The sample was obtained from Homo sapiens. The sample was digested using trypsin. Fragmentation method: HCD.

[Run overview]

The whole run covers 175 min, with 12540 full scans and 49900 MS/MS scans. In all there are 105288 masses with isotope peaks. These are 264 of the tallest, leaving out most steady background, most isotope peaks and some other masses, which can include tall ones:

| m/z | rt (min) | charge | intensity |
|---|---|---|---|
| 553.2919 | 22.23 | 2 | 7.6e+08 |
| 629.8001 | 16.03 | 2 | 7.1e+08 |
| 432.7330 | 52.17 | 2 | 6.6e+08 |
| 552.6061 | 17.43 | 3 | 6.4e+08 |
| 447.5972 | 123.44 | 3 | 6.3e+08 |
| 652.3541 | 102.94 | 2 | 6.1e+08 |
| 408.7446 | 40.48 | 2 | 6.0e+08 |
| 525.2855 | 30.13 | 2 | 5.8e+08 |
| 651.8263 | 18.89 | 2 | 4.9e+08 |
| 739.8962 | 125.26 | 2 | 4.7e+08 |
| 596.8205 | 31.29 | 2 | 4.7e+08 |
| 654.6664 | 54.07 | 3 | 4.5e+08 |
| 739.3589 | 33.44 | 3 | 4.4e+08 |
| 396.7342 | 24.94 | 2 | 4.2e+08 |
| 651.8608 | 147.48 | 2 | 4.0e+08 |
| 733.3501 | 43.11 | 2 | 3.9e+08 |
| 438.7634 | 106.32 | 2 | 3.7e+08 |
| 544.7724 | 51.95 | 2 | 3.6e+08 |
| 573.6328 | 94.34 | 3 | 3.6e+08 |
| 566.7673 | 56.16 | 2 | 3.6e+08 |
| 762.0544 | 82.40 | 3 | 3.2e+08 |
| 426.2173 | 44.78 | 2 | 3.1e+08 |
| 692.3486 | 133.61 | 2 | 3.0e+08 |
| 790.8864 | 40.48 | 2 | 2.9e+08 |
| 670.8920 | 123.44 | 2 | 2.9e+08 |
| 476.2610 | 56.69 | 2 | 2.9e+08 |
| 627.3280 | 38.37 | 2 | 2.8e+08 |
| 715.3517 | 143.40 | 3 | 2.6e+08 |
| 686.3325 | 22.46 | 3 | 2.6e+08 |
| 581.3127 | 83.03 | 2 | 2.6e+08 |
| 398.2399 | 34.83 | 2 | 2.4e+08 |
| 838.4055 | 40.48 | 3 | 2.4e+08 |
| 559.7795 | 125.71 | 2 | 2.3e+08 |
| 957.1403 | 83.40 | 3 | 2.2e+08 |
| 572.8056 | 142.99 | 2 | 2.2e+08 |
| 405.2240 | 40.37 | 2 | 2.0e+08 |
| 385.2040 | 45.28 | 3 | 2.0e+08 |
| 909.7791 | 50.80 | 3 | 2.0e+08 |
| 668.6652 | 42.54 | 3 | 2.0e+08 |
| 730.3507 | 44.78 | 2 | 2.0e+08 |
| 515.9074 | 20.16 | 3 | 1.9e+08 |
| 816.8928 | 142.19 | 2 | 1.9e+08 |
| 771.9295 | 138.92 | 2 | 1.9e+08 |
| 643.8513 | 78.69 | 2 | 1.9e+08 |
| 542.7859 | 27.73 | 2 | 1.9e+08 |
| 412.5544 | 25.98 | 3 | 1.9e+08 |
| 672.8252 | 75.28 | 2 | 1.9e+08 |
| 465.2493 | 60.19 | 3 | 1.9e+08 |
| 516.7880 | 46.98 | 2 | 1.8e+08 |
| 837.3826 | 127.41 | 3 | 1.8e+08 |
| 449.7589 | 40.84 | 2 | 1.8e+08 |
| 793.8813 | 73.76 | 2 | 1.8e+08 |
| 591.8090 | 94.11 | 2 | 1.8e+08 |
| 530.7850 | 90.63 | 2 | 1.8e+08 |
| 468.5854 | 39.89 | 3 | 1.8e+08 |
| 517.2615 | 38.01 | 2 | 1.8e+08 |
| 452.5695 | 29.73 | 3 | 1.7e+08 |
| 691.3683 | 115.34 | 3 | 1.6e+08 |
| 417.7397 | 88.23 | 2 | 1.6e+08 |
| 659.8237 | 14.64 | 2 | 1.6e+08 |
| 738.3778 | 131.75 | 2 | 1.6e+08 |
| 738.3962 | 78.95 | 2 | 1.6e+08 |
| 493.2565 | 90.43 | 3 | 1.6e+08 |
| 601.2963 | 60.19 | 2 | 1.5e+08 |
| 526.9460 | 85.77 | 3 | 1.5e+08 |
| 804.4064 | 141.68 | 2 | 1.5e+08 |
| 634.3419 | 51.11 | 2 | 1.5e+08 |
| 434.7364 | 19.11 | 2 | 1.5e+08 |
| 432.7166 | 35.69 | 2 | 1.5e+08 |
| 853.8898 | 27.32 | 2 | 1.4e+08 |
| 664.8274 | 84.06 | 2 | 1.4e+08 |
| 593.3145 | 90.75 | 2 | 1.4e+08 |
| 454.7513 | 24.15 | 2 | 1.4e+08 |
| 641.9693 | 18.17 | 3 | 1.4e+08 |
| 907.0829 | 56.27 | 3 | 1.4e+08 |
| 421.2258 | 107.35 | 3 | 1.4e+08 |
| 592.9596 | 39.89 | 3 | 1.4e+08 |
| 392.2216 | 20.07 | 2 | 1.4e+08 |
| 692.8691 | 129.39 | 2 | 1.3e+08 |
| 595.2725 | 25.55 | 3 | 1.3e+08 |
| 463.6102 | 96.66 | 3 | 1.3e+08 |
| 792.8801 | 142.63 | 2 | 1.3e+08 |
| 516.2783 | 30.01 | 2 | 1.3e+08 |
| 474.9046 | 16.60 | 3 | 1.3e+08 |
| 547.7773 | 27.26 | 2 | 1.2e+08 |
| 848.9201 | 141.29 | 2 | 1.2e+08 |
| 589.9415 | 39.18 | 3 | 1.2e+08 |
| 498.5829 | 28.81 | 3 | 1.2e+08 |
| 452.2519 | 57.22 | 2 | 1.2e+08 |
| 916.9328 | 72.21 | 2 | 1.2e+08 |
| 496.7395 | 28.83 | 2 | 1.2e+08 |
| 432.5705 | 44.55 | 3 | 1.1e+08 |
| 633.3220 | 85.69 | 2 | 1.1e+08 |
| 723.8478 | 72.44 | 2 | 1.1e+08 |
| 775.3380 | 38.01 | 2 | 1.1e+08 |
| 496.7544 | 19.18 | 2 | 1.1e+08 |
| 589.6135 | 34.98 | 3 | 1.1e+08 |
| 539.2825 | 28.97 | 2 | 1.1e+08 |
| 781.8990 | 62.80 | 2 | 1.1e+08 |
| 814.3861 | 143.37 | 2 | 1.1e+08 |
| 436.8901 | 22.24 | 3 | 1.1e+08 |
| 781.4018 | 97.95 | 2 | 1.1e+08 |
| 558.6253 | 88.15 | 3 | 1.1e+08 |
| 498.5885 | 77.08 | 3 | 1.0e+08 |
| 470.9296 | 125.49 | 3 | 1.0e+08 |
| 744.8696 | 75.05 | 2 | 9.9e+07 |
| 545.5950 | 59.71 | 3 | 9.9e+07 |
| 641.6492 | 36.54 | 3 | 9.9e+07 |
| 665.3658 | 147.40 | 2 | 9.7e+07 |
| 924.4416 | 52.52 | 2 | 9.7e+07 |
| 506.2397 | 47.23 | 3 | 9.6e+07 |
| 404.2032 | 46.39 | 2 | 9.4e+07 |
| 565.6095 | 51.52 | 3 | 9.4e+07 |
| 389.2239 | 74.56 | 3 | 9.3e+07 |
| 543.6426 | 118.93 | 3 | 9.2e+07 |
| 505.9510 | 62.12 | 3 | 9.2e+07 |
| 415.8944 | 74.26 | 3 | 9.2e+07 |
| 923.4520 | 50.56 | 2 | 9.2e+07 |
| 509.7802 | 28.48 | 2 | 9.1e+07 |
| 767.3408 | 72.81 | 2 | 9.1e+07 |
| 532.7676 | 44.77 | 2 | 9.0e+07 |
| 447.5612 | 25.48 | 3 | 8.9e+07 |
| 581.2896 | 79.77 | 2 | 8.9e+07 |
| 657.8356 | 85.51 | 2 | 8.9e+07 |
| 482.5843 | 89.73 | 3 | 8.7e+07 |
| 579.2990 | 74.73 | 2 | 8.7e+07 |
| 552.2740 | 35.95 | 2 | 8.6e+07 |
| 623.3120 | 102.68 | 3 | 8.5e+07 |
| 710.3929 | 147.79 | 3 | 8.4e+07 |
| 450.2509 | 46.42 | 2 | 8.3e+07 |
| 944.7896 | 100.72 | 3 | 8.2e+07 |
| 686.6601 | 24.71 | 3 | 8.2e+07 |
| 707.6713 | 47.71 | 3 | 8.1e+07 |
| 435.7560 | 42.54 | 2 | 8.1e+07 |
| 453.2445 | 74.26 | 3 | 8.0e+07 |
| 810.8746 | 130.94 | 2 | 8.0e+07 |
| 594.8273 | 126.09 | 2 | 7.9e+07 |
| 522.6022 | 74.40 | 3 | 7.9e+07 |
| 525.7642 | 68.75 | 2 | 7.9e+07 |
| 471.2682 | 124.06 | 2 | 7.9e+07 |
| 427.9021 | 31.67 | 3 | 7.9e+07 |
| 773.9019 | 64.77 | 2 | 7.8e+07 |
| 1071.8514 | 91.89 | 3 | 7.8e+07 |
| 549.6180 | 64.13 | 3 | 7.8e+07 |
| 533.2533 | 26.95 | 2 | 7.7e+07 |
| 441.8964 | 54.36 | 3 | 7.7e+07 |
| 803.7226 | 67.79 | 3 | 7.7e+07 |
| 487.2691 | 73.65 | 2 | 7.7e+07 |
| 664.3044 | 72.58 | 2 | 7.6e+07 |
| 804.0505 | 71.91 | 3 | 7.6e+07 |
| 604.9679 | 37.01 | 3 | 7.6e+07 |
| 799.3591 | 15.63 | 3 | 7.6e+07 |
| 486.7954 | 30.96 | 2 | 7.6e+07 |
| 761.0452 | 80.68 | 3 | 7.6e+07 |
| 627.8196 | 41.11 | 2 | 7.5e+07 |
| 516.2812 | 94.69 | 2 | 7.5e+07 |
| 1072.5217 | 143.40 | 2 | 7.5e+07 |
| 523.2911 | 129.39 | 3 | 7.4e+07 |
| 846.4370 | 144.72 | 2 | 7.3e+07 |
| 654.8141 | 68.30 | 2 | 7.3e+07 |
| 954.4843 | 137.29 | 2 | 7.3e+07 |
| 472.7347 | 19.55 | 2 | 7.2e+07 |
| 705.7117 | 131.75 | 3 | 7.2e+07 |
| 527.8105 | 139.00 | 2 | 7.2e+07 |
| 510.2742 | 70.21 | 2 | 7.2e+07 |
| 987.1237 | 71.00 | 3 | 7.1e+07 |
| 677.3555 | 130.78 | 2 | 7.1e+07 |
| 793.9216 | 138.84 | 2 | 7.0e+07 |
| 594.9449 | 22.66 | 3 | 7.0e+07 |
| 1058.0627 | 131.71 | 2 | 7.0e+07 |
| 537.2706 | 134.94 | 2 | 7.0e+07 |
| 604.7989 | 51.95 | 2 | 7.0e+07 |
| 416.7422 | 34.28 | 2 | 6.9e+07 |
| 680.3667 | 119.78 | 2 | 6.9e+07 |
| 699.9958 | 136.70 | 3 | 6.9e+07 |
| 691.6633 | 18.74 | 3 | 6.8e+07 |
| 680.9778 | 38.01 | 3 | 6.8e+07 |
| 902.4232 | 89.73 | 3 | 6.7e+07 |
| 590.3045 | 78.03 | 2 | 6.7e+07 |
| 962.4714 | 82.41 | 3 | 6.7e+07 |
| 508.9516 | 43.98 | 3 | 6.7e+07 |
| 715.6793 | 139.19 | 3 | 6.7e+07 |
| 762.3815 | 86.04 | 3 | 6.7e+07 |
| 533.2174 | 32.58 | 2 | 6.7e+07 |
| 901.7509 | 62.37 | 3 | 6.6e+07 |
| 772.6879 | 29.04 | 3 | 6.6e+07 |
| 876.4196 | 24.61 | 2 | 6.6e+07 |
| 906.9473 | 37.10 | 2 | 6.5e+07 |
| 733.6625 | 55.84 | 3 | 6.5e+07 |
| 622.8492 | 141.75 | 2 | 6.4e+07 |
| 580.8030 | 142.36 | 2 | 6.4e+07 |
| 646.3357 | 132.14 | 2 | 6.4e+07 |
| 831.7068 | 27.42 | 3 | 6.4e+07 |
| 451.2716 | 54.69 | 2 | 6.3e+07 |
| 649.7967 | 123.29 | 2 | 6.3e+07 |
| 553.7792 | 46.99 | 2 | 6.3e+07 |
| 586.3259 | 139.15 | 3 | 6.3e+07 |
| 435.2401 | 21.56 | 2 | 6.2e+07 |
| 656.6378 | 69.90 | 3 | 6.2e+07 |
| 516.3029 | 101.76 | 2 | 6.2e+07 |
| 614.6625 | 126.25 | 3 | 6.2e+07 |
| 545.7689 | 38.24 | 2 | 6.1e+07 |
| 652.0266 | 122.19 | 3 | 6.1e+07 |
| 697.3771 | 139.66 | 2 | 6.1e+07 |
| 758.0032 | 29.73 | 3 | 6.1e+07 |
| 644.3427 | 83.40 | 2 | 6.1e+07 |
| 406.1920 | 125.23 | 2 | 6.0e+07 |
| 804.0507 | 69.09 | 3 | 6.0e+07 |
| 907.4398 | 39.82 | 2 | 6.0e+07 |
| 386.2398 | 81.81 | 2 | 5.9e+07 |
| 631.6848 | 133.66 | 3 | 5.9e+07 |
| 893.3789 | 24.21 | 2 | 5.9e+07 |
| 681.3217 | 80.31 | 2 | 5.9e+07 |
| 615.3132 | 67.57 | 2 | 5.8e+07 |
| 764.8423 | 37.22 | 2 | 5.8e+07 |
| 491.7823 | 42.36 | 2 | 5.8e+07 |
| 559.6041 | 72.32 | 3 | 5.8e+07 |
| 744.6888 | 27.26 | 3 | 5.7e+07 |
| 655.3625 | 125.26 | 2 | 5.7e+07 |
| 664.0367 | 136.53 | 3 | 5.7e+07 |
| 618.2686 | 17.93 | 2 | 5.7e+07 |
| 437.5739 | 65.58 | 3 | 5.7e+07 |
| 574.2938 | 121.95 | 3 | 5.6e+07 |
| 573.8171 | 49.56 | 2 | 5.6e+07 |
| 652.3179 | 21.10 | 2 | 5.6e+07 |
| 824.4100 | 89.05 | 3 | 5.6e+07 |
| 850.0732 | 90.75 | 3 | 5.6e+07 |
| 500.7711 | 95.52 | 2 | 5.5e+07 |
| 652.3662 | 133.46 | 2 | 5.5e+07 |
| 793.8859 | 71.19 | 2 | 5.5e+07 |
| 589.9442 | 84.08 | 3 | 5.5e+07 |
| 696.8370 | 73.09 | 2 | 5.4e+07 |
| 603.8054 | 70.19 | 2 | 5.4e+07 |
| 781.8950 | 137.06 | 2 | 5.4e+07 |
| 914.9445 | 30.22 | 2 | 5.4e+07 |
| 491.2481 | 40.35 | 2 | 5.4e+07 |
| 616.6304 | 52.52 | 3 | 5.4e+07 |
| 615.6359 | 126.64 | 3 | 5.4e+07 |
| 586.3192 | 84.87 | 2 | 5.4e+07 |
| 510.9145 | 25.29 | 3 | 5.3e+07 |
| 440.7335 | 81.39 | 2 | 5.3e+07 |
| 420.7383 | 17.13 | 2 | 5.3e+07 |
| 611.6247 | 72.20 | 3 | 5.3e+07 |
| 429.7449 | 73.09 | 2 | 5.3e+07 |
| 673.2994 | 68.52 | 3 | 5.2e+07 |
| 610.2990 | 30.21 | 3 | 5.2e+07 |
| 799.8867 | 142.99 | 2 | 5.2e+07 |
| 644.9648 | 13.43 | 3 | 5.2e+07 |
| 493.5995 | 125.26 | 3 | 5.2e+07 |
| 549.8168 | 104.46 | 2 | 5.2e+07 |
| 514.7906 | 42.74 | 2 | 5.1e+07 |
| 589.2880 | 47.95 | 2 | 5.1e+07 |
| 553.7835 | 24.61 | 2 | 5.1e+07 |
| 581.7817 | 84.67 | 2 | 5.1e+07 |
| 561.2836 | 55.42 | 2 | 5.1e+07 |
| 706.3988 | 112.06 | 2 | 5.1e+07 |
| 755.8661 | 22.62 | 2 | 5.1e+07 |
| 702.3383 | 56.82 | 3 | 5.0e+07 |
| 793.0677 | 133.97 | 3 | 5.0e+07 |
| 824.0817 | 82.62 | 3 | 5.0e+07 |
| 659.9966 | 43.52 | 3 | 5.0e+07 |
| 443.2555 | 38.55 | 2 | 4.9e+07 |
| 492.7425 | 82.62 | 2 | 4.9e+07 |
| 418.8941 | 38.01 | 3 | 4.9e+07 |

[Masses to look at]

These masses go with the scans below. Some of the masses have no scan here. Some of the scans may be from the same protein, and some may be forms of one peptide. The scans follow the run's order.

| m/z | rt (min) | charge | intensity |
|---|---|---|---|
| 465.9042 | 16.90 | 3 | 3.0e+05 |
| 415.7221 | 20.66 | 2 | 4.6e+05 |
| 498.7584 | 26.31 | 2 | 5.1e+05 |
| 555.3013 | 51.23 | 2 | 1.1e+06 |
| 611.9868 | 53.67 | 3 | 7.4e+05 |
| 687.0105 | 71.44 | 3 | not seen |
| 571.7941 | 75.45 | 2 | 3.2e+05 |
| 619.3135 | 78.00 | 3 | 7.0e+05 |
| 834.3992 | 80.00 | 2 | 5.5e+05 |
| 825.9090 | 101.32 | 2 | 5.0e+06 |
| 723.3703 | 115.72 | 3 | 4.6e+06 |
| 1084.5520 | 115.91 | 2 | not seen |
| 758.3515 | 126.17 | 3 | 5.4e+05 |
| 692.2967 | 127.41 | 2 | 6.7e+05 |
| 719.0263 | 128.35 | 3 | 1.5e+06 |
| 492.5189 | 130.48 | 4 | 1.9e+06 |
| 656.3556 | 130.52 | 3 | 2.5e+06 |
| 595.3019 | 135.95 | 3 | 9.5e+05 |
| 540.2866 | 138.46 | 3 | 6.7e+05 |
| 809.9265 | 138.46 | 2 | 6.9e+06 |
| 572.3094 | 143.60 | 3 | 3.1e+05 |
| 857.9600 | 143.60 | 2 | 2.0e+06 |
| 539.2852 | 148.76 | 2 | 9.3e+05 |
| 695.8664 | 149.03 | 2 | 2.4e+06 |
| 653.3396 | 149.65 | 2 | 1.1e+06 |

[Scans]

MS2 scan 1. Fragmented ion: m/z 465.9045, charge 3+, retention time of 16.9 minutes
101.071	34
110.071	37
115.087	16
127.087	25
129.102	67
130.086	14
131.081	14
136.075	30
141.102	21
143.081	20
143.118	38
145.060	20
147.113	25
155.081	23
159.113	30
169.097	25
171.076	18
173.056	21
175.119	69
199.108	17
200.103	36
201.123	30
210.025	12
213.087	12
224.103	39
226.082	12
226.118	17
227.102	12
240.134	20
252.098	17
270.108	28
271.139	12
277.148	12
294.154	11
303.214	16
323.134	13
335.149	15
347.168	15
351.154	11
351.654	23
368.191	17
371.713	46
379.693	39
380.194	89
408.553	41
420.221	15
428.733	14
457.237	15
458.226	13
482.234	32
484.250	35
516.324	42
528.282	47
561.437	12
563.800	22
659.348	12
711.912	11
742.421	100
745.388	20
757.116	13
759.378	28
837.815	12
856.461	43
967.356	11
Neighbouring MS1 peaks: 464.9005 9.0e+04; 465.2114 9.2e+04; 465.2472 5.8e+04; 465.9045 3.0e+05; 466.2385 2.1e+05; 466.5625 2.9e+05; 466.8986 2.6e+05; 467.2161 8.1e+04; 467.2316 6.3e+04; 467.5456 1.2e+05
Peaks accounted for: 175.119 y1 +R, 303.214 y2 +K, 516.324 y4 +NV, 742.421 y6 +PE, 371.713 y6^2, 856.461 y7 +N, 428.733 y7^2, 528.282 y9^2 +AQ, 563.800 y10^2 +A, 408.553 y11^3 +P, 173.056 b2 +DG, 270.108 b3 +P, 420.221 y7-17^2, 484.250 y8-17^2, 252.098 b3-18, 323.134 b4-18, 145.060 a2, 226.118 internal-GPA, 240.134 internal-PAA, 271.139 internal-AAQ, 368.191 internal-PAAQ, 482.234 internal-PAAQN, 101.071 imm(Q)
Rank 1: DGPAAQNPENVKR, 99%
Protein: 2-oxoglutarate dehydrogenase complex component E1 (OGDH, Q02218)

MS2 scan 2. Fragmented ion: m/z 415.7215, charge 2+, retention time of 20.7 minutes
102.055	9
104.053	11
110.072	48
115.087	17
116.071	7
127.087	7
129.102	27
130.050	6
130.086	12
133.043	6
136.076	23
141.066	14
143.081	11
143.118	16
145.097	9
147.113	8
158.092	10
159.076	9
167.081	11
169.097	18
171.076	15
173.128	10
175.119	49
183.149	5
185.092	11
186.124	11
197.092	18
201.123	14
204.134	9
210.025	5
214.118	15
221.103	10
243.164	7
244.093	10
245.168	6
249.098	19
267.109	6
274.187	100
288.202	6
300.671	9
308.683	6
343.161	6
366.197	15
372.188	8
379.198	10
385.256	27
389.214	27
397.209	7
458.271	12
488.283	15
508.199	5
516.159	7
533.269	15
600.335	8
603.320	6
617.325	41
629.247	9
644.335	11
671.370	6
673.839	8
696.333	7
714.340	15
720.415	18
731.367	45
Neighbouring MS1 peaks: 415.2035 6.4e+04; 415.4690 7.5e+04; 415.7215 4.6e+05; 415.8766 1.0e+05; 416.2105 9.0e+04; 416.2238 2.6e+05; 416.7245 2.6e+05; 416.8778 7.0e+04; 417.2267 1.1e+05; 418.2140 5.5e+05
Peaks accounted for: 175.119 y1 +R, 274.187 y2 +V, 389.214 y3 +D, 488.283 y4 +V, 617.325 y5 +E, 731.367 y6 +N, 214.118 b2 +VN, 343.161 b3 +E, 158.092 y1-17, 372.188 y3-17, 714.340 y6-17, 197.092 b2-17, 186.124 a2, 102.055 imm(E)
Rank 1: VNEVDVR, 99%
Protein: Disks large homolog 4 (DLG4, P78352) (or a close relative)

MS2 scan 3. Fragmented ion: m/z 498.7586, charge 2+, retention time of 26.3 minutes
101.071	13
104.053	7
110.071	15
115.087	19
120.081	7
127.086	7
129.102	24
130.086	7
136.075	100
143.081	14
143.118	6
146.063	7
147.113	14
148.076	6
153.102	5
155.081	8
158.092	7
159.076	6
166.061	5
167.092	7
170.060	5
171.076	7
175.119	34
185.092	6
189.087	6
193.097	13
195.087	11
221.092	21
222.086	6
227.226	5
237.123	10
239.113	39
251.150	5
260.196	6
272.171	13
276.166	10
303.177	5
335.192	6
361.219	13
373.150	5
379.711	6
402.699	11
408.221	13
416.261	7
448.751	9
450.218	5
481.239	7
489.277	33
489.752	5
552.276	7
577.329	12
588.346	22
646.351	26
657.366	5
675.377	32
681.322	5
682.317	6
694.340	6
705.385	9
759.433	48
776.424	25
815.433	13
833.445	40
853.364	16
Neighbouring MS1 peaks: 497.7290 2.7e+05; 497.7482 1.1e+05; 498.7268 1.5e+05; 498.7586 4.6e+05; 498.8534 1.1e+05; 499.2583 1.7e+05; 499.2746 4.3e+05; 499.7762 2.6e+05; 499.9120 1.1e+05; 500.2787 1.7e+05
Peaks accounted for: 175.119 y1 +R, 361.219 y3 +SV, 489.277 y4 +Q, 588.346 y5 +V, 675.377 y6 +S, 776.424 y7 +T, 833.445 y8 +G, 221.092 b2 +YG, 158.092 y1-17, 657.366 y6-18, 379.711 y7-18^2, 815.433 y8-18, 408.221 y8-18^2, 193.097 a2, 489.752 precursor-18^2, 159.076 internal-GT, 171.076 internal-TS-18, 189.087 internal-TS, 101.071 imm(Q), 136.075 imm(Y)
Rank 1: YGTSVQSVR, 99%
Protein: Disks large homolog 4 (DLG4, P78352) (or a close relative)

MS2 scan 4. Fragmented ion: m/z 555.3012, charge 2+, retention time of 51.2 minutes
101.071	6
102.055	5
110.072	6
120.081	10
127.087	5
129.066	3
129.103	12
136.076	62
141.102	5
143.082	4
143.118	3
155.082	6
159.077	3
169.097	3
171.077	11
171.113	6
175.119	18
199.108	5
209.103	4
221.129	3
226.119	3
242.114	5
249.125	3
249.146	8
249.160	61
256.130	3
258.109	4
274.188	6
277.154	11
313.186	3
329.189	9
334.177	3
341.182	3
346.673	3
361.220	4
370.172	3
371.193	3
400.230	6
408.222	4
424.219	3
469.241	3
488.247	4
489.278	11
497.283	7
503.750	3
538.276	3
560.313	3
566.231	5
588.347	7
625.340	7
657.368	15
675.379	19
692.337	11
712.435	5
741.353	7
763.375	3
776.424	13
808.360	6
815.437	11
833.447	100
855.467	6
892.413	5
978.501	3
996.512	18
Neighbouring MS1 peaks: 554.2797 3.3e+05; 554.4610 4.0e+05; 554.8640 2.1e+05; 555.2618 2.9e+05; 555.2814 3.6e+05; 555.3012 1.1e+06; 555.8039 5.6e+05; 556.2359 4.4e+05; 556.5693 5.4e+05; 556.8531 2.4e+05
Compared with scan 3, the neutral mass is about 113.09 Da heavier. Recurring here: that scan's y1, y3, y4, y5, y6, y7 and y8. Moved by the same mass: that scan's b2 to 334.177 (b3 here).
Peaks accounted for: 175.119 y1 +R, 274.188 y2 +V, 361.220 y3 +S, 489.278 y4 +Q, 588.347 y5 +V, 675.379 y6 +S, 776.424 y7 +T, 833.447 y8 +G, 996.512 y9 +Y, 277.154 b2 +LY, 334.177 b3 +G, 657.368 y6-18, 329.189 y6-18^2, 815.437 y8-18, 408.222 y8-18^2, 978.501 y9-18, 249.160 a2, 159.077 internal-GT, 101.071 imm(Q), 136.076 imm(Y)
Rank 1: LYGTSVQSVR, 99%
Protein: Disks large homolog 4 (DLG4, P78352) (or a close relative)

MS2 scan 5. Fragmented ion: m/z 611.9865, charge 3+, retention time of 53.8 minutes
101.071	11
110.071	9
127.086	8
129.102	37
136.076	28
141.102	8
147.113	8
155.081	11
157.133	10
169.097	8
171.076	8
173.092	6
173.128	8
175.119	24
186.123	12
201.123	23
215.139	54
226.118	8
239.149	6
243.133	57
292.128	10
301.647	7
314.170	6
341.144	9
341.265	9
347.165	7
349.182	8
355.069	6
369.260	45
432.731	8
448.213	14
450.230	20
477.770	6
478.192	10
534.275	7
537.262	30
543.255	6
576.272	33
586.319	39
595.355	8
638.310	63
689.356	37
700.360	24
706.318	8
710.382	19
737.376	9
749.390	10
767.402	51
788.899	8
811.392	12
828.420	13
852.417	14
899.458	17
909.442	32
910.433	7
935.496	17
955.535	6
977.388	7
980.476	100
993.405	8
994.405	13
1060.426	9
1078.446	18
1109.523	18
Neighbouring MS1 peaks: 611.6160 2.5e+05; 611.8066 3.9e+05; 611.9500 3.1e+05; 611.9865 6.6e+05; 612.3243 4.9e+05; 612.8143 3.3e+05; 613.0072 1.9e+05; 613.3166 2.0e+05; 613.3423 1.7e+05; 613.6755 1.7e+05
Peaks accounted for: 147.113 y1 +K, 586.319 y5, 700.360 y6 +N, 828.420 y7 +Q, 899.458 y8 +A, 450.230 y8^2, 534.275 y10^2 +PA, 369.260 b3 +RVI, 595.355 b5 +PE, 710.382 b6 +D, 767.402 b7 +G, 432.731 b8^2 +P, 935.496 b9 +A, 129.102 y1-18, 811.392 y7-17, 239.149 b2-17, 749.390 b7-18, 341.265 a3, 226.118 internal-GPA, 341.144 internal-NPE, 101.071 imm(Q)
Rank 1: RVIPEDGPAAQNPENVK, 99%
Protein: 2-oxoglutarate dehydrogenase complex component E1 (OGDH, Q02218)

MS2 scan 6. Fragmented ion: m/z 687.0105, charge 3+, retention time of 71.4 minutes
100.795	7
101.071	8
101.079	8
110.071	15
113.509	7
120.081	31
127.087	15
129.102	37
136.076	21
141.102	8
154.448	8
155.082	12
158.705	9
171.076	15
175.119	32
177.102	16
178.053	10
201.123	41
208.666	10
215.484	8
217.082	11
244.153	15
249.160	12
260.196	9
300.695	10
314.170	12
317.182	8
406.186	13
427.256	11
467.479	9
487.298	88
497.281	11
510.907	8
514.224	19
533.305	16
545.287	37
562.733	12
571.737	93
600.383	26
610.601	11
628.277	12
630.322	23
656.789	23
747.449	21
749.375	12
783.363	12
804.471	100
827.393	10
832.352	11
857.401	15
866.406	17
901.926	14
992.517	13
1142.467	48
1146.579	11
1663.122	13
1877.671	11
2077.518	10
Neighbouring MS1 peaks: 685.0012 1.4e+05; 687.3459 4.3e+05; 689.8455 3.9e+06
Peaks accounted for: 175.119 y1 +R, 487.298 y4 +PSK, 244.153 y4^2, 600.383 y5 +I, 300.695 y5^2, 747.449 y6 +F, 804.471 y7 +G, 406.186 b7^2, 514.224 b9^2 +TD, 1142.467 b10 +D, 571.737 b10^2, 628.277 b11^2 +I, 656.789 b12^2 +G, 120.081 b2-17^2, 562.733 b10-18^2, 217.082 internal-SE, 110.071 imm(H)
Rank 1: RVHSDSETDDIGFIPSKR, 90%
Protein: Disks large homolog 4 (DLG4, P78352)

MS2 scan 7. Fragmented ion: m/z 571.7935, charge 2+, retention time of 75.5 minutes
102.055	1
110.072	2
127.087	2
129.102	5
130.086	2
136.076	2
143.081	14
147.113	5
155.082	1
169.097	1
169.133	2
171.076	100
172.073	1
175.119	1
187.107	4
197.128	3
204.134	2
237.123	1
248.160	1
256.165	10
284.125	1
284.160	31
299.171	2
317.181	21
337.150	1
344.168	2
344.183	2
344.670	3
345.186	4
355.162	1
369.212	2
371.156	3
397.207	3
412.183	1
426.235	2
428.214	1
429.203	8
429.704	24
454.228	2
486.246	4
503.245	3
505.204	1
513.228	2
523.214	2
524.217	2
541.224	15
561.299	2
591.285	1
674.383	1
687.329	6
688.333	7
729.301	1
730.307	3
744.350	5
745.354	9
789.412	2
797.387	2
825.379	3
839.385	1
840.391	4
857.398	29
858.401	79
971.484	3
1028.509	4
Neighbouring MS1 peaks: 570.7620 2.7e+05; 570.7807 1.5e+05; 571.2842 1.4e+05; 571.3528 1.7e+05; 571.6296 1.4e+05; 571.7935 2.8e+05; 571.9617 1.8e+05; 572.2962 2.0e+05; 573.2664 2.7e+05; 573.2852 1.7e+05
Peaks accounted for: 175.119 y1 +R, 561.299 y5, 674.383 y6 +L, 789.412 y7 +D, 102.055 imm(E)
Rank 1: AGGPADLSGELR, 70%
Protein: Disks large homolog 4 (DLG4, P78352) (or a close relative), if the peptide is right

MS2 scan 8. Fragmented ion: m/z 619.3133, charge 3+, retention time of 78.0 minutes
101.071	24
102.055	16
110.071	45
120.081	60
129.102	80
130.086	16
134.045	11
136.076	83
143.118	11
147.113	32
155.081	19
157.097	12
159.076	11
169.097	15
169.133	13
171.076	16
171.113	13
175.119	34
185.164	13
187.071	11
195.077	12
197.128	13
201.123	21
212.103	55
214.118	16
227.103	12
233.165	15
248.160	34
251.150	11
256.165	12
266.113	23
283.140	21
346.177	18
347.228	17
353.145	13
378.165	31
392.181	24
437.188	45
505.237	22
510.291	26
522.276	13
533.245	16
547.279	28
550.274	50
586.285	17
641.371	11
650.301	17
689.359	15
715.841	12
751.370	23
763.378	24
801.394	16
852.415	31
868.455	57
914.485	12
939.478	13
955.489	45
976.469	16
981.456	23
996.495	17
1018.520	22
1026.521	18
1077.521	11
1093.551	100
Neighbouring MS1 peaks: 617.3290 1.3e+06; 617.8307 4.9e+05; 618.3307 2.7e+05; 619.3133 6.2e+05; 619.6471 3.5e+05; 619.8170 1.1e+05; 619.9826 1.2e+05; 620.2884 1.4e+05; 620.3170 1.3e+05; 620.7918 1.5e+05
Peaks accounted for: 147.113 y1 +K, 248.160 y2 +T, 347.228 y3 +V, 510.291 y4 +Y, 939.478 y8, 996.495 y9 +G, 1093.551 y10 +P, 547.279 y10^2, 214.118 b3 +GGV, 650.301 b7, 763.378 b8 +I, 129.102 y1-18, 130.086 y1-17, 437.188 internal-GNQH, 101.071 imm(Q), 110.071 imm(H), 136.076 imm(Y)
Rank 1: GGVGNQHIPGDNSIYVTK, 99%
Protein: Disks large homolog 4 (DLG4, P78352) (or a close relative)

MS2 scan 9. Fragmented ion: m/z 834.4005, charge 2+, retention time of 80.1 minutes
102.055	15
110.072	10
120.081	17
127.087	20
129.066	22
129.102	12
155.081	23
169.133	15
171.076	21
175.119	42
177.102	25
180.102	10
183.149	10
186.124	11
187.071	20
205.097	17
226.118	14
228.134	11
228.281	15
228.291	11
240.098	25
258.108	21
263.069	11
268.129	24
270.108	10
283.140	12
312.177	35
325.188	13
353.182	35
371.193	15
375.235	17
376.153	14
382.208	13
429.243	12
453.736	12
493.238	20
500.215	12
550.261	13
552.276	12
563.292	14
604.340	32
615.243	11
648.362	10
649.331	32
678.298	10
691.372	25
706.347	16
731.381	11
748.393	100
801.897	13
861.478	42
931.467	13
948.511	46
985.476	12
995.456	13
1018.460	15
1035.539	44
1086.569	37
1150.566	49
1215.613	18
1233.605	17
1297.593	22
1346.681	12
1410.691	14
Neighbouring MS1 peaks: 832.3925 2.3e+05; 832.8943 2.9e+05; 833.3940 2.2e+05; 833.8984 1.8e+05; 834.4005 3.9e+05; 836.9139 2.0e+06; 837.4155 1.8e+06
Peaks accounted for: 175.119 y1 +R, 375.235 y3 +SL, 604.340 y6 +GTA, 691.372 y7 +S, 748.393 y8 +G, 861.478 y9 +L, 948.511 y10 +S, 1035.539 y11 +S, 1150.566 y12 +N[Deamidated], 1297.593 y13 +M[Oxidation], 1410.691 y14 +L, 258.108 b2 +EQ, 371.193 b3 +L, 429.243 y4-17, 1233.605 y13-64, 1346.681 y14-64, 240.098 b2-18, 353.182 b3-18, 500.215 b4-18, 615.243 b5-18, 102.055 a1, 263.069 internal-M[Oxidation]N[Deamidated], 376.153 internal-LM[Oxidation]N[Deamidated]
Rank 1: EQLM[Oxidation]N[Deamidated]SSLGSGTASLR, 99%
Protein: Disks large homolog 4 (DLG4, P78352)

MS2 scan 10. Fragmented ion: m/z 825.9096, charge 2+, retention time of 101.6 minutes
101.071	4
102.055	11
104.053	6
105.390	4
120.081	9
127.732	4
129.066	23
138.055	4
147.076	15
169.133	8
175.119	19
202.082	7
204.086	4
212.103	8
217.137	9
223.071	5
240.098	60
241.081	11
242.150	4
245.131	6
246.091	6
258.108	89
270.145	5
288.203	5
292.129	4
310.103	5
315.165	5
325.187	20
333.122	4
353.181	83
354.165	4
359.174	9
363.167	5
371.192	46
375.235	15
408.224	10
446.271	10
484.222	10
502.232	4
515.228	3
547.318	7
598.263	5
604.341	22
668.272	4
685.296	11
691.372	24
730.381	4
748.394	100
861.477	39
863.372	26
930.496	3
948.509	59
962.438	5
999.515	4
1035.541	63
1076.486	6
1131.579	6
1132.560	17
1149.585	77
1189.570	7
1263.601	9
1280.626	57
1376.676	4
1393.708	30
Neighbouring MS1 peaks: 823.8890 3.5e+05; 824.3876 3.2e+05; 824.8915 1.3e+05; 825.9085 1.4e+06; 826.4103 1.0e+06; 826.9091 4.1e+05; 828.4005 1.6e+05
Against scan 9, this peptide measures about 16.98 Da lighter. Shared peaks include scan 9's y1, y3, y6, y7, y8, y9, y10 and y11. Moved by the same mass: that scan's y13 to 1280.626, y14 to 1393.708.
Peaks accounted for: 175.119 y1 +R, 288.203 y2 +L, 375.235 y3 +S, 446.271 y4 +A, 547.318 y5 +T, 604.341 y6 +G, 691.372 y7 +S, 748.394 y8 +G, 861.477 y9 +L, 948.509 y10 +S, 1035.541 y11 +S, 1149.585 y12 +N, 1280.626 y13 +M, 1393.708 y14 +L, 258.108 b2 +EQ, 371.192 b3 +L, 502.232 b4 +M, 730.381 y8-18, 930.496 y10-18, 1131.579 y12-18, 1132.560 y12-17, 1263.601 y13-17, 1376.676 y14-17, 240.098 b2-18, 241.081 b2-17, 353.181 b3-18, 354.165 b3-17, 484.222 b4-18, 598.263 b5-18, 685.296 b6-18, 102.055 a1, 202.082 internal-NS, 217.137 internal-LM-28, 242.150 internal-QL, 245.131 internal-LM, 246.091 internal-MN, 315.165 internal-LGSG, 333.122 internal-MNS, 359.174 internal-LMN, 101.071 imm(Q), 104.053 imm(M)
Rank 1: EQLMNSSLGSGTASLR, 99%
Protein: Disks large homolog 4 (DLG4, P78352)
Another precursor seems to contribute: FSGAVLNVPDTSDNSK, charge 2, m/z 825.90; its peaks: 292.129 b3, 363.167 b4, 863.372 y8, 962.438 y9, 1076.486 y10, 1189.570 y11

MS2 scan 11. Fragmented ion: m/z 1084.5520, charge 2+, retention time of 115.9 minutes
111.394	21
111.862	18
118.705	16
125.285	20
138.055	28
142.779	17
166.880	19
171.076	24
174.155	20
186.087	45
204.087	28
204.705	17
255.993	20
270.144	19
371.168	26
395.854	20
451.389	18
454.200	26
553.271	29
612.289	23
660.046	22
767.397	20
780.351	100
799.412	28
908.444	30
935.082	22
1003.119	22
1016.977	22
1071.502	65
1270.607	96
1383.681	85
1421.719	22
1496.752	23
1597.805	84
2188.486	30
Peaks accounted for: 780.351 y6, 908.444 y7 +K, 1071.502 y8 +Y, 1270.607 y10 +AQ, 1383.681 y11 +I, 1496.752 y12 +I, 1597.805 y13 +T, 799.412 y13^2, 186.087 b2 +NA, 371.168 b4 +GQ, 454.200 b5-18, 553.271 b6-18, 767.397 b8-18
Rank 1: NAGQTVTIIAQYKPEEYSR, 99%
Protein: Disks large homolog 4 (DLG4, P78352)

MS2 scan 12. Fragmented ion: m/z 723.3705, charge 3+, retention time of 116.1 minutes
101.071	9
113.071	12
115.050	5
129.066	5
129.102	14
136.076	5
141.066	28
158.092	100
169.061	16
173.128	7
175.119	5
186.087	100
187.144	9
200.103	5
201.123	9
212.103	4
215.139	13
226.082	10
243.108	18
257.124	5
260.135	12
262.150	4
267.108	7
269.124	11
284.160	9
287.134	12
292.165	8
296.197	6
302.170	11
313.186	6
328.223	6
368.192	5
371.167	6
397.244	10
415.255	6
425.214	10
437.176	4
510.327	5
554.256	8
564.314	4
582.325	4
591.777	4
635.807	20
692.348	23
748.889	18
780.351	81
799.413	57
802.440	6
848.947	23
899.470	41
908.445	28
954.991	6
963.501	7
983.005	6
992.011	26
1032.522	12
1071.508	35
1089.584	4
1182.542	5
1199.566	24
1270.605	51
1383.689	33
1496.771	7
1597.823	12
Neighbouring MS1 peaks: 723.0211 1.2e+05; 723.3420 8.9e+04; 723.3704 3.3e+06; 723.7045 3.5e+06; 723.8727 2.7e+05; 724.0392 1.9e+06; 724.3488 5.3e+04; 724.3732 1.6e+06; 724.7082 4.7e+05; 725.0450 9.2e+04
The same neutral mass as scan 11, at another charge and at about the same time. Recurring here: that scan's y6, y7, y8, y10, y11, y12, y13 and y13^2.
Peaks accounted for: 175.119 y1 +R, 262.150 y2 +S, 425.214 y3 +Y, 554.256 y4 +E, 780.351 y6 +PE, 908.445 y7 +K, 1071.508 y8 +Y, 1199.566 y9 +Q, 1270.605 y10 +A, 635.807 y10^2, 1383.689 y11 +I, 692.348 y11^2, 1496.771 y12 +I, 748.889 y12^2, 1597.823 y13 +T, 799.413 y13^2, 848.947 y14^2 +V, 899.470 y15^2 +T, 963.501 y16^2 +Q, 992.011 y17^2 +G, 186.087 b2 +NA, 243.108 b3 +G, 371.167 b4 +Q, 1182.542 y9-17, 591.777 y9-17^2, 954.991 y16-17^2, 983.005 y17-18^2, 169.061 b2-17, 226.082 b3-17, 158.092 a2, 129.066 internal-AG, 173.128 internal-TV-28, 187.144 internal-TI-28, 200.103 internal-AQ, 201.123 internal-TV, 215.139 internal-TI, 257.124 internal-AGQ, 269.124 internal-GQT-18, 284.160 internal-TVT-18, 287.134 internal-GQT, 292.165 internal-YK, 302.170 internal-TVT, 313.186 internal-IAQ, 328.223 internal-TII, 415.255 internal-TVTI, 101.071 imm(Q), 136.076 imm(Y)
Rank 1: NAGQTVTIIAQYKPEEYSR, 99%
Protein: Disks large homolog 4 (DLG4, P78352)

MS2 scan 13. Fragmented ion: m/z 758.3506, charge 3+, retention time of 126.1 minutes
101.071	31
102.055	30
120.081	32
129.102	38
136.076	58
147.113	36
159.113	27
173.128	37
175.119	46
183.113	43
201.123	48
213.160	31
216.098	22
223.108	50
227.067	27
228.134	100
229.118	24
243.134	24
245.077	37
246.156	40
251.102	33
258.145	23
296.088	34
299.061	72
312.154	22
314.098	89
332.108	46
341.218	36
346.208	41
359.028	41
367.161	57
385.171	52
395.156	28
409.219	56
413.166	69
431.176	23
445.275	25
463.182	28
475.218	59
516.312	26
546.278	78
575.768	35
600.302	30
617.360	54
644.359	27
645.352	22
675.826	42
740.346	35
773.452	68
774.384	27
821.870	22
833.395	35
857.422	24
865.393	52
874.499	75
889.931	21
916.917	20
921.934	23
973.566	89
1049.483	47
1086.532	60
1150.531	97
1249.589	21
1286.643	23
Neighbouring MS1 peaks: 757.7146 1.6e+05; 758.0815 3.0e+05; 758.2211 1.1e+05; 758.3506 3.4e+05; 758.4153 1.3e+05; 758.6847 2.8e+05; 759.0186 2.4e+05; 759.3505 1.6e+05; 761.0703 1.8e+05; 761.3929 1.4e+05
Peaks accounted for: 175.119 y1 +R, 246.156 y2 +A, 409.219 y3 +Y, 546.278 y4 +H, 645.352 y5 +V, 774.384 y6 +E, 1049.483 y8 +QM[Oxidation], 1150.531 y9 +T, 575.768 y9^2, 1249.589 y10 +V, 675.826 y11^2 +T, 740.346 y12^2 +E, 821.870 y13^2 +Y, 865.393 y14^2 +S, 921.934 y15^2 +L, 245.077 b2 +ED, 332.108 b3 +S, 431.176 b4 +V, 857.422 y7-64, 1086.532 y9-64, 1286.643 y11-64, 833.395 y14-64^2, 889.931 y15-64^2, 227.067 b2-18, 314.098 b3-18, 413.166 b4-18, 102.055 a1, 101.071 imm(Q), 136.076 imm(Y)
Rank 1: EDSVLSYETVTQM[Oxidation]EVHYAR, 99%
Protein: Disks large homolog 4 (DLG4, P78352)

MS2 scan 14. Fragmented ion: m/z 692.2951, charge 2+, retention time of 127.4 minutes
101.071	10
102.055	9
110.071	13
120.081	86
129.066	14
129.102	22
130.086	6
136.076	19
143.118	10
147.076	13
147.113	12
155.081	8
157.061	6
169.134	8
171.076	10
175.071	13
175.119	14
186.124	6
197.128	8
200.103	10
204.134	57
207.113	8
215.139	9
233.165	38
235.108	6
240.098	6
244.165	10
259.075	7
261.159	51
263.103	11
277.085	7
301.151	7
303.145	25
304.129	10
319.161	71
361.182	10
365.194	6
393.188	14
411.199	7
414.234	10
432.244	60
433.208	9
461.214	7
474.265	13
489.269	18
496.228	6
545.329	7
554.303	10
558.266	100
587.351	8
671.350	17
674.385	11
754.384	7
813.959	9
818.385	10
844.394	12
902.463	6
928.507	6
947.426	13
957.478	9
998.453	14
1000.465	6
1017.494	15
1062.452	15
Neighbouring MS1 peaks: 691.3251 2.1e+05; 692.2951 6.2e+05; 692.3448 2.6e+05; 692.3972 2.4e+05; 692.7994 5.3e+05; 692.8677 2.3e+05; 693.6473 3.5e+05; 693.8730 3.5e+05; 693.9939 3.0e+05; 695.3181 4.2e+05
Peaks accounted for: 303.145 y2 +HF, 461.214 y4 +GT, 558.266 y5 +P, 671.350 y6 +L, 818.385 y7 +M[Oxidation], 947.426 y8 +E, 1062.452 y9 +D, 175.071 b2 +SS, 754.384 y7-64, 998.453 y9-64, 157.061 b2-18, 304.129 b3-18, 147.076 a2, 393.188 internal-PGTH, 102.055 imm(E), 110.071 imm(H), 120.081 imm(F)
Rank 1: SSFDEM[Oxidation]LPGTHF, 99%
Protein: 2-oxoglutarate dehydrogenase complex component E1 (OGDH, Q02218)

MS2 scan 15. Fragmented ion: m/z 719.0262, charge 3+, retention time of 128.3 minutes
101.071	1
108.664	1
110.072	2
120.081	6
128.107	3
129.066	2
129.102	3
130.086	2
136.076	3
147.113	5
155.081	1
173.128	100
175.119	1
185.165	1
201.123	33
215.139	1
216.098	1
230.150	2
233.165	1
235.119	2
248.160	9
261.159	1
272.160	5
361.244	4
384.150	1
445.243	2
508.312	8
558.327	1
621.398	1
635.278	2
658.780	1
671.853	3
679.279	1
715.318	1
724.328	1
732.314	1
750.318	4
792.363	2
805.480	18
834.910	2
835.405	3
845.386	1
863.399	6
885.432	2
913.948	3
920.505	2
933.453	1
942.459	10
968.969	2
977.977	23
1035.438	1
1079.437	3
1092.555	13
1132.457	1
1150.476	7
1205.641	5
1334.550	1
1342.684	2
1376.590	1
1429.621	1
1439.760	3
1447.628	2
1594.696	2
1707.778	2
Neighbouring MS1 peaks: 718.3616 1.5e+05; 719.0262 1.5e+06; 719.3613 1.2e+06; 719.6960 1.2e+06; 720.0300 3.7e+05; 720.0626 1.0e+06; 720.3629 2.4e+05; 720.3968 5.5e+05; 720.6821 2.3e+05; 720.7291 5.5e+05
Peaks accounted for: 147.113 y1 +K, 248.160 y2 +T, 361.244 y3 +I, 508.312 y4 +F, 621.398 y5 +I, 805.480 y7 +PS, 920.505 y8 +D, 1092.555 y10 +GD, 1205.641 y11 +I, 671.853 y12^2 +H, 1439.760 y13 +P, 834.910 y15^2 +DN, 885.432 y16^2 +T, 913.948 y17^2 +G, 942.459 y18^2 +G, 977.977 y19^2 +A, 201.123 b2 +SI, 272.160 b3 +A, 724.328 b15^2, 129.102 y1-18, 130.086 y1-17, 230.150 y2-18, 933.453 y18-18^2, 968.969 y19-18^2, 1429.621 b15-18, 715.318 b15-18^2, 173.128 a2, 101.071 internal-AG-28, 129.066 internal-AG, 215.139 internal-IT, 216.098 internal-GGT, 233.165 internal-IF-28, 235.119 internal-PH, 261.159 internal-IF, 445.243 internal-PSIF, 558.327 internal-PSIFI, 635.278 internal-PHIGDD, 110.072 imm(H), 120.081 imm(F)
Rank 1: SIAGGTDNPHIGDDPSIFITK, 99%
Protein: Disks large homolog 4 (DLG4, P78352)

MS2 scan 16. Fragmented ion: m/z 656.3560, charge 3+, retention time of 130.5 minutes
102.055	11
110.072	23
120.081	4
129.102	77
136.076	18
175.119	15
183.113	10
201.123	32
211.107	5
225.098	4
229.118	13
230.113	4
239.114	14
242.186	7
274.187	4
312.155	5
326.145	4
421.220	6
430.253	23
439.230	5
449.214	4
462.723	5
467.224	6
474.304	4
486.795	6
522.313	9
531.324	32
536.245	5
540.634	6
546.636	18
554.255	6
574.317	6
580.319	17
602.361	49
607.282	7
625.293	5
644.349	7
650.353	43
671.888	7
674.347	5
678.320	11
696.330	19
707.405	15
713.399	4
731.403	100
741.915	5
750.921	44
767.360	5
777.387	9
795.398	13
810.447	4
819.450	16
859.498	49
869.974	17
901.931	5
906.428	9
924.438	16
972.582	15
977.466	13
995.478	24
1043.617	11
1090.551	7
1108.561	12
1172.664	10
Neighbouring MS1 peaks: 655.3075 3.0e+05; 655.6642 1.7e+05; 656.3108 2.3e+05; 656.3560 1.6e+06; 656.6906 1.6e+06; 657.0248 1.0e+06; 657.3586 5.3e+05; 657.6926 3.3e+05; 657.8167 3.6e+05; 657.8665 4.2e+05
Peaks accounted for: 175.119 y1 +R, 274.187 y2 +V, 474.304 y4 +SI, 531.324 y5 +G, 602.361 y6 +A, 731.403 y7 +E, 859.498 y8 +K, 430.253 y8^2, 972.582 y9 +L, 486.795 y9^2, 1043.617 y10 +A, 522.313 y10^2, 1172.664 y11 +E, 671.888 y13^2 +AV, 707.405 y14^2 +A, 750.921 y15^2 +S, 819.450 y16^2 +H, 546.636 y16^3, 869.974 y17^2 +T, 580.319 y17^3, 229.118 b2 +EV, 467.224 b4 +TH, 554.255 b5 +S, 625.293 b6 +A, 696.330 b7 +A, 795.398 b8 +V, 924.438 b9 +E, 462.723 b9^2, 995.478 b10 +A, 1108.561 b11 +L, 713.399 y7-18, 741.915 y15-18^2, 810.447 y16-18^2, 211.107 b2-18, 312.155 b3-18, 449.214 b4-18, 536.245 b5-18, 607.282 b6-18, 678.320 b7-18, 777.387 b8-18, 906.428 b9-18, 977.466 b10-18, 1090.551 b11-18, 674.347 b13-18^2, 102.055 a1, 201.123 a2, 439.230 a4, 650.353 precursor-18^3, 225.098 internal-HS, 230.113 internal-SAA, 239.114 internal-TH, 242.186 internal-LK, 326.145 internal-THS, 110.072 imm(H)
Rank 1: EVTHSAAVEALKEAGSIVR, 99%
Protein: Disks large homolog 4 (DLG4, P78352)

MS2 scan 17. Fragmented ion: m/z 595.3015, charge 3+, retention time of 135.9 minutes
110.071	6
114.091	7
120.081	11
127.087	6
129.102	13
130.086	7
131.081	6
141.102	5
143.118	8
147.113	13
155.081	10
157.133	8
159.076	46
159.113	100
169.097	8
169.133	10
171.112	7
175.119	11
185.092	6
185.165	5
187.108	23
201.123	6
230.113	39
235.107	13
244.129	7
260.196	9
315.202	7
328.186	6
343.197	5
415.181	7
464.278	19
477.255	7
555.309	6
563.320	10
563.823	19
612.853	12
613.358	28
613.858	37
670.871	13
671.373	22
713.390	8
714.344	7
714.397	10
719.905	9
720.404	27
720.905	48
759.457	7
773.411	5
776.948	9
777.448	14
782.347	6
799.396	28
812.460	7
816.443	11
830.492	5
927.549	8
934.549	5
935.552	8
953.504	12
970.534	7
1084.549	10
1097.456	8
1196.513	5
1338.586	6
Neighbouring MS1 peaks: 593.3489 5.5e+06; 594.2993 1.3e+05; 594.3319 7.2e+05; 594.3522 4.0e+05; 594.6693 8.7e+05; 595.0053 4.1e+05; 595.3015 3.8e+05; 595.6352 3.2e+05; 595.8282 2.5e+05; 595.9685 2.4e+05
Peaks accounted for: 147.113 y1 +K, 260.196 y2 +L, 816.443 y8, 953.504 y9 +H, 477.255 y9^2, 1084.549 y10 +M, 714.344 y13^2 +EDV, 799.396 y15^2 +GL, 187.108 b2 +SV, 244.129 b3 +G, 129.102 y1-18, 130.086 y1-17, 169.097 b2-18, 159.113 a2, 415.181 internal-GLED, 110.071 imm(H)
Rank 1: SVGLEDVMHEDAVAALK, 99%
Protein: Disks large homolog 4 (DLG4, P78352)

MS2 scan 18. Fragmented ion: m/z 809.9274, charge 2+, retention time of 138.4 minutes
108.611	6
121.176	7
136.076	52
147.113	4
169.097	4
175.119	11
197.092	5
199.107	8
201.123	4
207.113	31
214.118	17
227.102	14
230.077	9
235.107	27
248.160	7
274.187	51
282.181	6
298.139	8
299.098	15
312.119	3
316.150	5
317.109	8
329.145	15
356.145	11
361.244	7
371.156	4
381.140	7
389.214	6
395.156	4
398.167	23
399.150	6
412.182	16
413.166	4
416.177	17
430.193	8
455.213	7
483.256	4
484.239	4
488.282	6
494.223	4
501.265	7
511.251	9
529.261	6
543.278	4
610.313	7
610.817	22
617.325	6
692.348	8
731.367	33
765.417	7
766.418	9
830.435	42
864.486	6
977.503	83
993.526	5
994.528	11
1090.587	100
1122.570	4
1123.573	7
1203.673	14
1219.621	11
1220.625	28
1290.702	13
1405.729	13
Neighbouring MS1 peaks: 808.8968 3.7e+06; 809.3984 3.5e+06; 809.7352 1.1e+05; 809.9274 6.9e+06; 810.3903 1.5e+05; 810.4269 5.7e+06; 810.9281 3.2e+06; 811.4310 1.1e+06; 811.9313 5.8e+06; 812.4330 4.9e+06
Against scan 2, the neutral mass is about 788.41 Da heavier. The peaks in common include scan 2's b2, y1, y2, y3, y4, y5 and y6.
Peaks accounted for: 175.119 y1 +R, 274.187 y2 +V, 389.214 y3 +D, 488.282 y4 +V, 617.325 y5 +E, 731.367 y6 +N, 830.435 y7 +V, 977.503 y8 +F, 1090.587 y9 +L, 1203.673 y10 +I, 1290.702 y11 +S, 1405.729 y12 +D, 214.118 b2 +VN, 329.145 b3 +D, 416.177 b4 +S, 529.261 b5 +I, 197.092 b2-17, 312.119 b3-17, 398.167 b4-18, 399.150 b4-17, 511.251 b5-18, 501.265 a5, 201.123 internal-SI, 230.077 internal-ND, 298.139 internal-DSI-18, 299.098 internal-NDS-18, 316.150 internal-DSI, 317.109 internal-NDS, 430.193 internal-NDSI
Rank 1: VNDSILFVNEVDVR, 99%
Protein: Disks large homolog 4 (DLG4, P78352)

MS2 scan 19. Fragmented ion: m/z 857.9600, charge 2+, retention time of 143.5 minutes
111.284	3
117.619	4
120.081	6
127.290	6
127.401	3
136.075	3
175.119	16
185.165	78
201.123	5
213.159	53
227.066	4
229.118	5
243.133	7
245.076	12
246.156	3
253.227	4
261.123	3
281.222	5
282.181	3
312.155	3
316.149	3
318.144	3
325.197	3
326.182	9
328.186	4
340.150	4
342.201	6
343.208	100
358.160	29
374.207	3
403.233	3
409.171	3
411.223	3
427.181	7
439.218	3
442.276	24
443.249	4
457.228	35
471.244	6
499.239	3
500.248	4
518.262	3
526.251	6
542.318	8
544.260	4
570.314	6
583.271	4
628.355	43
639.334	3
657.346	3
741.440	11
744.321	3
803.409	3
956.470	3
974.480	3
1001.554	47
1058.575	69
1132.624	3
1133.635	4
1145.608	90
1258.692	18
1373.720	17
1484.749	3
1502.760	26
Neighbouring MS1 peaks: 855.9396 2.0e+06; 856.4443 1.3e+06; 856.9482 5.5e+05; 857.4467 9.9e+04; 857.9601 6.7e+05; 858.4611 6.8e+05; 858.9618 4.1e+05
Peaks accounted for: 175.119 y1 +R, 246.156 y2 +A, 343.208 y3 +P, 442.276 y4 +V, 628.355 y5 +W, 741.440 y6 +I, 1001.554 y8 +PY, 1058.575 y9 +G, 1145.608 y10 +S, 1258.692 y11 +L, 1373.720 y12 +D, 1502.760 y13 +E, 213.159 b2 +VI, 342.201 b3 +E, 457.228 b4 +D, 570.314 b5 +L, 657.346 b6 +S, 974.480 b9 +GPY, 325.197 y3-18, 326.182 y3-17, 1484.749 y13-18, 439.218 b4-18, 639.334 b6-18, 956.470 b9-18, 185.165 a2, 542.318 a5, 201.123 internal-LS, 227.066 internal-ED-18, 229.118 internal-DL, 243.133 internal-IE, 245.076 internal-ED, 261.123 internal-PY, 316.149 internal-DLS, 318.144 internal-GPY, 340.150 internal-IED-18, 358.160 internal-IED, 374.207 internal-PYI, 471.244 internal-IEDL, 136.075 imm(Y)
Rank 1: VIEDLSGPYIWVPAR, 99%
Protein: Disks large homolog 4 (DLG4, P78352)

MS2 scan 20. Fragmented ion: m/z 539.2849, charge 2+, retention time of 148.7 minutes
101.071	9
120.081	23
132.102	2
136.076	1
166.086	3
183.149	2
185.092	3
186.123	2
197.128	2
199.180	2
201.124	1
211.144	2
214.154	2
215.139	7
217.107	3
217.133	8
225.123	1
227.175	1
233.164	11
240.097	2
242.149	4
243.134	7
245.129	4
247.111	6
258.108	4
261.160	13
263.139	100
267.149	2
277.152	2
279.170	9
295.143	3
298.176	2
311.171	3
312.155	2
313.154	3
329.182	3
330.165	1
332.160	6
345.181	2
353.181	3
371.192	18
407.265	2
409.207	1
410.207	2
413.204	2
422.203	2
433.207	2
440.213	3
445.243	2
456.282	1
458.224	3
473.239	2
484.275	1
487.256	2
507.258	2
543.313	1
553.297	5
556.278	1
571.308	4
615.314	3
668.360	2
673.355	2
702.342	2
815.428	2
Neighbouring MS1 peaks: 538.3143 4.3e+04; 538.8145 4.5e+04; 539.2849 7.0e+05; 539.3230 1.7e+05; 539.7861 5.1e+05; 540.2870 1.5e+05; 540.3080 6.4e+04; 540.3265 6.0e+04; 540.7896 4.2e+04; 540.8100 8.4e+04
Peaks accounted for: 166.086 y1 +F, 263.139 y2 +P, 410.207 y3 +F, 507.258 y4 +P, 243.134 b2 +LE, 371.192 b3 +Q, 484.275 b4 +I, 571.308 b5 +S, 668.360 b6 +P, 815.428 b7 +F, 245.129 y2-18, 225.123 b2-18, 353.181 b3-18, 553.297 b5-18, 215.139 a2, 456.282 a4, 543.313 a5, 185.092 internal-SP, 201.124 internal-IS, 214.154 internal-QI-28, 240.097 internal-EQ-18, 242.149 internal-QI, 258.108 internal-EQ, 298.176 internal-ISP, 311.171 internal-QIS-18, 329.182 internal-QIS, 332.160 internal-SPF, 445.243 internal-ISPF, 458.224 internal-EQIS, 101.071 imm(Q), 120.081 imm(F)
Rank 1: LEQISPFPF, 50% / IEQLSPFPF, 50%
The I/L forms fit the peaks equally well.
Protein: 2-oxoglutarate dehydrogenase complex component E1 (OGDH, Q02218) (or a close relative)

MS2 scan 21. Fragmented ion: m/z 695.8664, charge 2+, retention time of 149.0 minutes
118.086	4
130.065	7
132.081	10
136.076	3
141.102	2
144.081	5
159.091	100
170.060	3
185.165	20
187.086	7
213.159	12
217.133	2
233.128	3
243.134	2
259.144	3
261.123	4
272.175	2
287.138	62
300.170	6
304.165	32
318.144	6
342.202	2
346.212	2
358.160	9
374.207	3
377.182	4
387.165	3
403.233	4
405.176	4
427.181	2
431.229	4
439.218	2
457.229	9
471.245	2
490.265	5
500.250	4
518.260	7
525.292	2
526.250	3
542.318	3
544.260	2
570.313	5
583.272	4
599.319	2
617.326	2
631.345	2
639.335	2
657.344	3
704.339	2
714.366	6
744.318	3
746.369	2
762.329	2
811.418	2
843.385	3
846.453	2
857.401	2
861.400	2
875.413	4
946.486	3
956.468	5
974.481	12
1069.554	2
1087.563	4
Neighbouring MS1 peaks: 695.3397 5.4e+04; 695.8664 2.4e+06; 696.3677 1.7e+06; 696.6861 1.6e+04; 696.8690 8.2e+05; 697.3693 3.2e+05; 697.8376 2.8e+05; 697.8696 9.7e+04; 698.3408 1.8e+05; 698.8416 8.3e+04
Against scan 19, this peptide measures about 324.19 Da lighter. Recurring here: scan 19's b2, b3, b4, b5, b6 and b9. Shifted by that mass: scan 19's y4 to 118.086 (y1 here), y5 to 304.165 (y2 here).
Peaks accounted for: 118.086 y1 +V, 304.165 y2 +W, 213.159 b2 +VI, 342.202 b3 +E, 457.229 b4 +D, 570.313 b5 +L, 657.344 b6 +S, 714.366 b7 +G, 811.418 b8 +P, 974.481 b9 +Y, 1087.563 b10 +I, 439.218 b4-18, 639.335 b6-18, 956.468 b9-18, 1069.554 b10-18, 185.165 a2, 542.318 a5, 946.486 a9, 233.128 internal-PY-28, 243.134 internal-IE, 261.123 internal-PY, 272.175 internal-IW-28, 300.170 internal-IW, 318.144 internal-GPY, 358.160 internal-IED, 374.207 internal-PYI, 405.176 internal-SGPY, 431.229 internal-GPYI, 471.245 internal-IEDL, 136.076 imm(Y), 159.091 imm(W)
Rank 1: VIEDLSGPYIWV, 99%
Protein: Disks large homolog 4 (DLG4, P78352)

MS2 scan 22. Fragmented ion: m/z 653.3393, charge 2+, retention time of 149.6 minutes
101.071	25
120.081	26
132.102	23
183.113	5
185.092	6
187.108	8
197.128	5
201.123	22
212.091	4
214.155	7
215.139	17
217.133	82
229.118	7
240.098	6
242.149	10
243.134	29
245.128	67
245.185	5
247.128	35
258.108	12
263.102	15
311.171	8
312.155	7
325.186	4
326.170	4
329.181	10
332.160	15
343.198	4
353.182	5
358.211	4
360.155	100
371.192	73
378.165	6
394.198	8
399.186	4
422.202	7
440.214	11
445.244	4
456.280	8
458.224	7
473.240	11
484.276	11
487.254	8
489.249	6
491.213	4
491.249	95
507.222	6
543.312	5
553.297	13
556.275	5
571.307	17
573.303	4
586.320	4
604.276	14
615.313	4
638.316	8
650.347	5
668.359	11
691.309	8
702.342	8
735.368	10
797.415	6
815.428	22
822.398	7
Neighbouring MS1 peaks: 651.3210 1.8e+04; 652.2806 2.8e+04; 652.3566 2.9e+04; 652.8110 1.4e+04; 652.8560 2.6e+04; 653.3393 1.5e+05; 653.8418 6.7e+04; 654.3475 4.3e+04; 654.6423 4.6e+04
Peaks accounted for: 132.102 y1 +L, 247.128 y2 +D, 394.198 y3 +F, 491.249 y4 +P, 638.316 y5 +F, 735.368 y6 +P, 822.398 y7 +S, 243.134 b2 +LE, 371.192 b3 +Q, 484.276 b4 +I, 571.307 b5 +S, 668.359 b6 +P, 815.428 b7 +F, 229.118 y2-18, 473.240 y4-18, 353.182 b3-18, 553.297 b5-18, 650.347 b6-18, 797.415 b7-18, 215.139 a2, 343.198 a3, 456.280 a4, 543.312 a5, 183.113 internal-IS-18, 185.092 internal-SP, 201.123 internal-IS, 214.155 internal-QI-28, 217.133 internal-PF-28, 240.098 internal-EQ-18, 242.149 internal-QI, 245.128 internal-PF, 258.108 internal-EQ, 263.102 internal-FD, 311.171 internal-QIS-18, 329.181 internal-QIS, 332.160 internal-SPF, 360.155 internal-PFD, 445.244 internal-ISPF, 458.224 internal-EQIS, 489.249 internal-PFPF, 507.222 internal-FPFD, 604.276 internal-PFPFD, 101.071 imm(Q), 120.081 imm(F)
Rank 1: LEQISPFPFDL, 50% / IEQLSPFPFDL, 50%
The I/L forms fit the peaks equally well.
Protein: 2-oxoglutarate dehydrogenase complex component E1 (OGDH, Q02218) (or a close relative)

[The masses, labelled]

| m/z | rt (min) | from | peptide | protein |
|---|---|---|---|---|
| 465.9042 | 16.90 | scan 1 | DGPAAQNPENVKR | OGDH |
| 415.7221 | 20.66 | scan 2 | VNEVDVR | DLG4 (or a close relative) |
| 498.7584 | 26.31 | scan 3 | YGTSVQSVR | DLG4 (or a close relative) |
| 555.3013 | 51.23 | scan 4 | LYGTSVQSVR | DLG4 (or a close relative) |
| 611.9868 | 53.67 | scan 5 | RVIPEDGPAAQNPENVK | OGDH |
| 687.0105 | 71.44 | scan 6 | RVHSDSETDDIGFIPSKR | DLG4 |
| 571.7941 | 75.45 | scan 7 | AGGPADLSGELR (uncertain) | DLG4 (or a close relative), if the peptide is right |
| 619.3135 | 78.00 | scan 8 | GGVGNQHIPGDNSIYVTK | DLG4 (or a close relative) |
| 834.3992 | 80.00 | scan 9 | EQLM[Oxidation]N[Deamidated]SSLGSGTASLR | DLG4 |
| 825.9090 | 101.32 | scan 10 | EQLMNSSLGSGTASLR | DLG4 |
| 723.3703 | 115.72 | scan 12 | NAGQTVTIIAQYKPEEYSR | DLG4 |
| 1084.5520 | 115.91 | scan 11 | NAGQTVTIIAQYKPEEYSR | DLG4 |
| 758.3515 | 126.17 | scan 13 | EDSVLSYETVTQM[Oxidation]EVHYAR | DLG4 |
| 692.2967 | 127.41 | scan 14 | SSFDEM[Oxidation]LPGTHF | OGDH |
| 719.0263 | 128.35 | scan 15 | SIAGGTDNPHIGDDPSIFITK | DLG4 |
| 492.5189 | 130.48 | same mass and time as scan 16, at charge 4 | EVTHSAAVEALKEAGSIVR | DLG4 |
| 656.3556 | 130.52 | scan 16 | EVTHSAAVEALKEAGSIVR | DLG4 |
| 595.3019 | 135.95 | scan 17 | SVGLEDVMHEDAVAALK | DLG4 |
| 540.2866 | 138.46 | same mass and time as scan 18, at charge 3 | VNDSILFVNEVDVR | DLG4 |
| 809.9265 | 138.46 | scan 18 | VNDSILFVNEVDVR | DLG4 |
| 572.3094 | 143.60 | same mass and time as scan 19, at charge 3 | VIEDLSGPYIWVPAR | DLG4 |
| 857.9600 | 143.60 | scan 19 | VIEDLSGPYIWVPAR | DLG4 |
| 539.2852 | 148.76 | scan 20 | LEQISPFPF (I or L uncertain) | OGDH (or a close relative) |
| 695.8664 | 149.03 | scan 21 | VIEDLSGPYIWV | DLG4 |
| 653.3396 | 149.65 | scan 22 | LEQISPFPFDL (I or L uncertain) | OGDH (or a close relative) |

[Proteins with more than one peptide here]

- Scans 1, 5, 14, 20 and 22: 5 peptides of 2-oxoglutarate dehydrogenase complex component E1 (OGDH, Q02218). These scans cover residues 870-881, 883-900 and 930-940 of its 1023 residues. 2 of the peptides could also come from a close relative.
- Scans 2, 3, 4, 6, 8, 9, 10, 11, 12, 13, 15, 16, 17, 18, 19 and 21: 14 peptides of Disks large homolog 4 (DLG4, P78352). These scans cover residues 78-98, 113-145, 176-193, 217-233, 381-399, 409-424, 475-492, 517-535, 608-617 and 707-721 of its 724 residues. 4 of the peptides could also come from a close relative. Scan 7 may belong here too.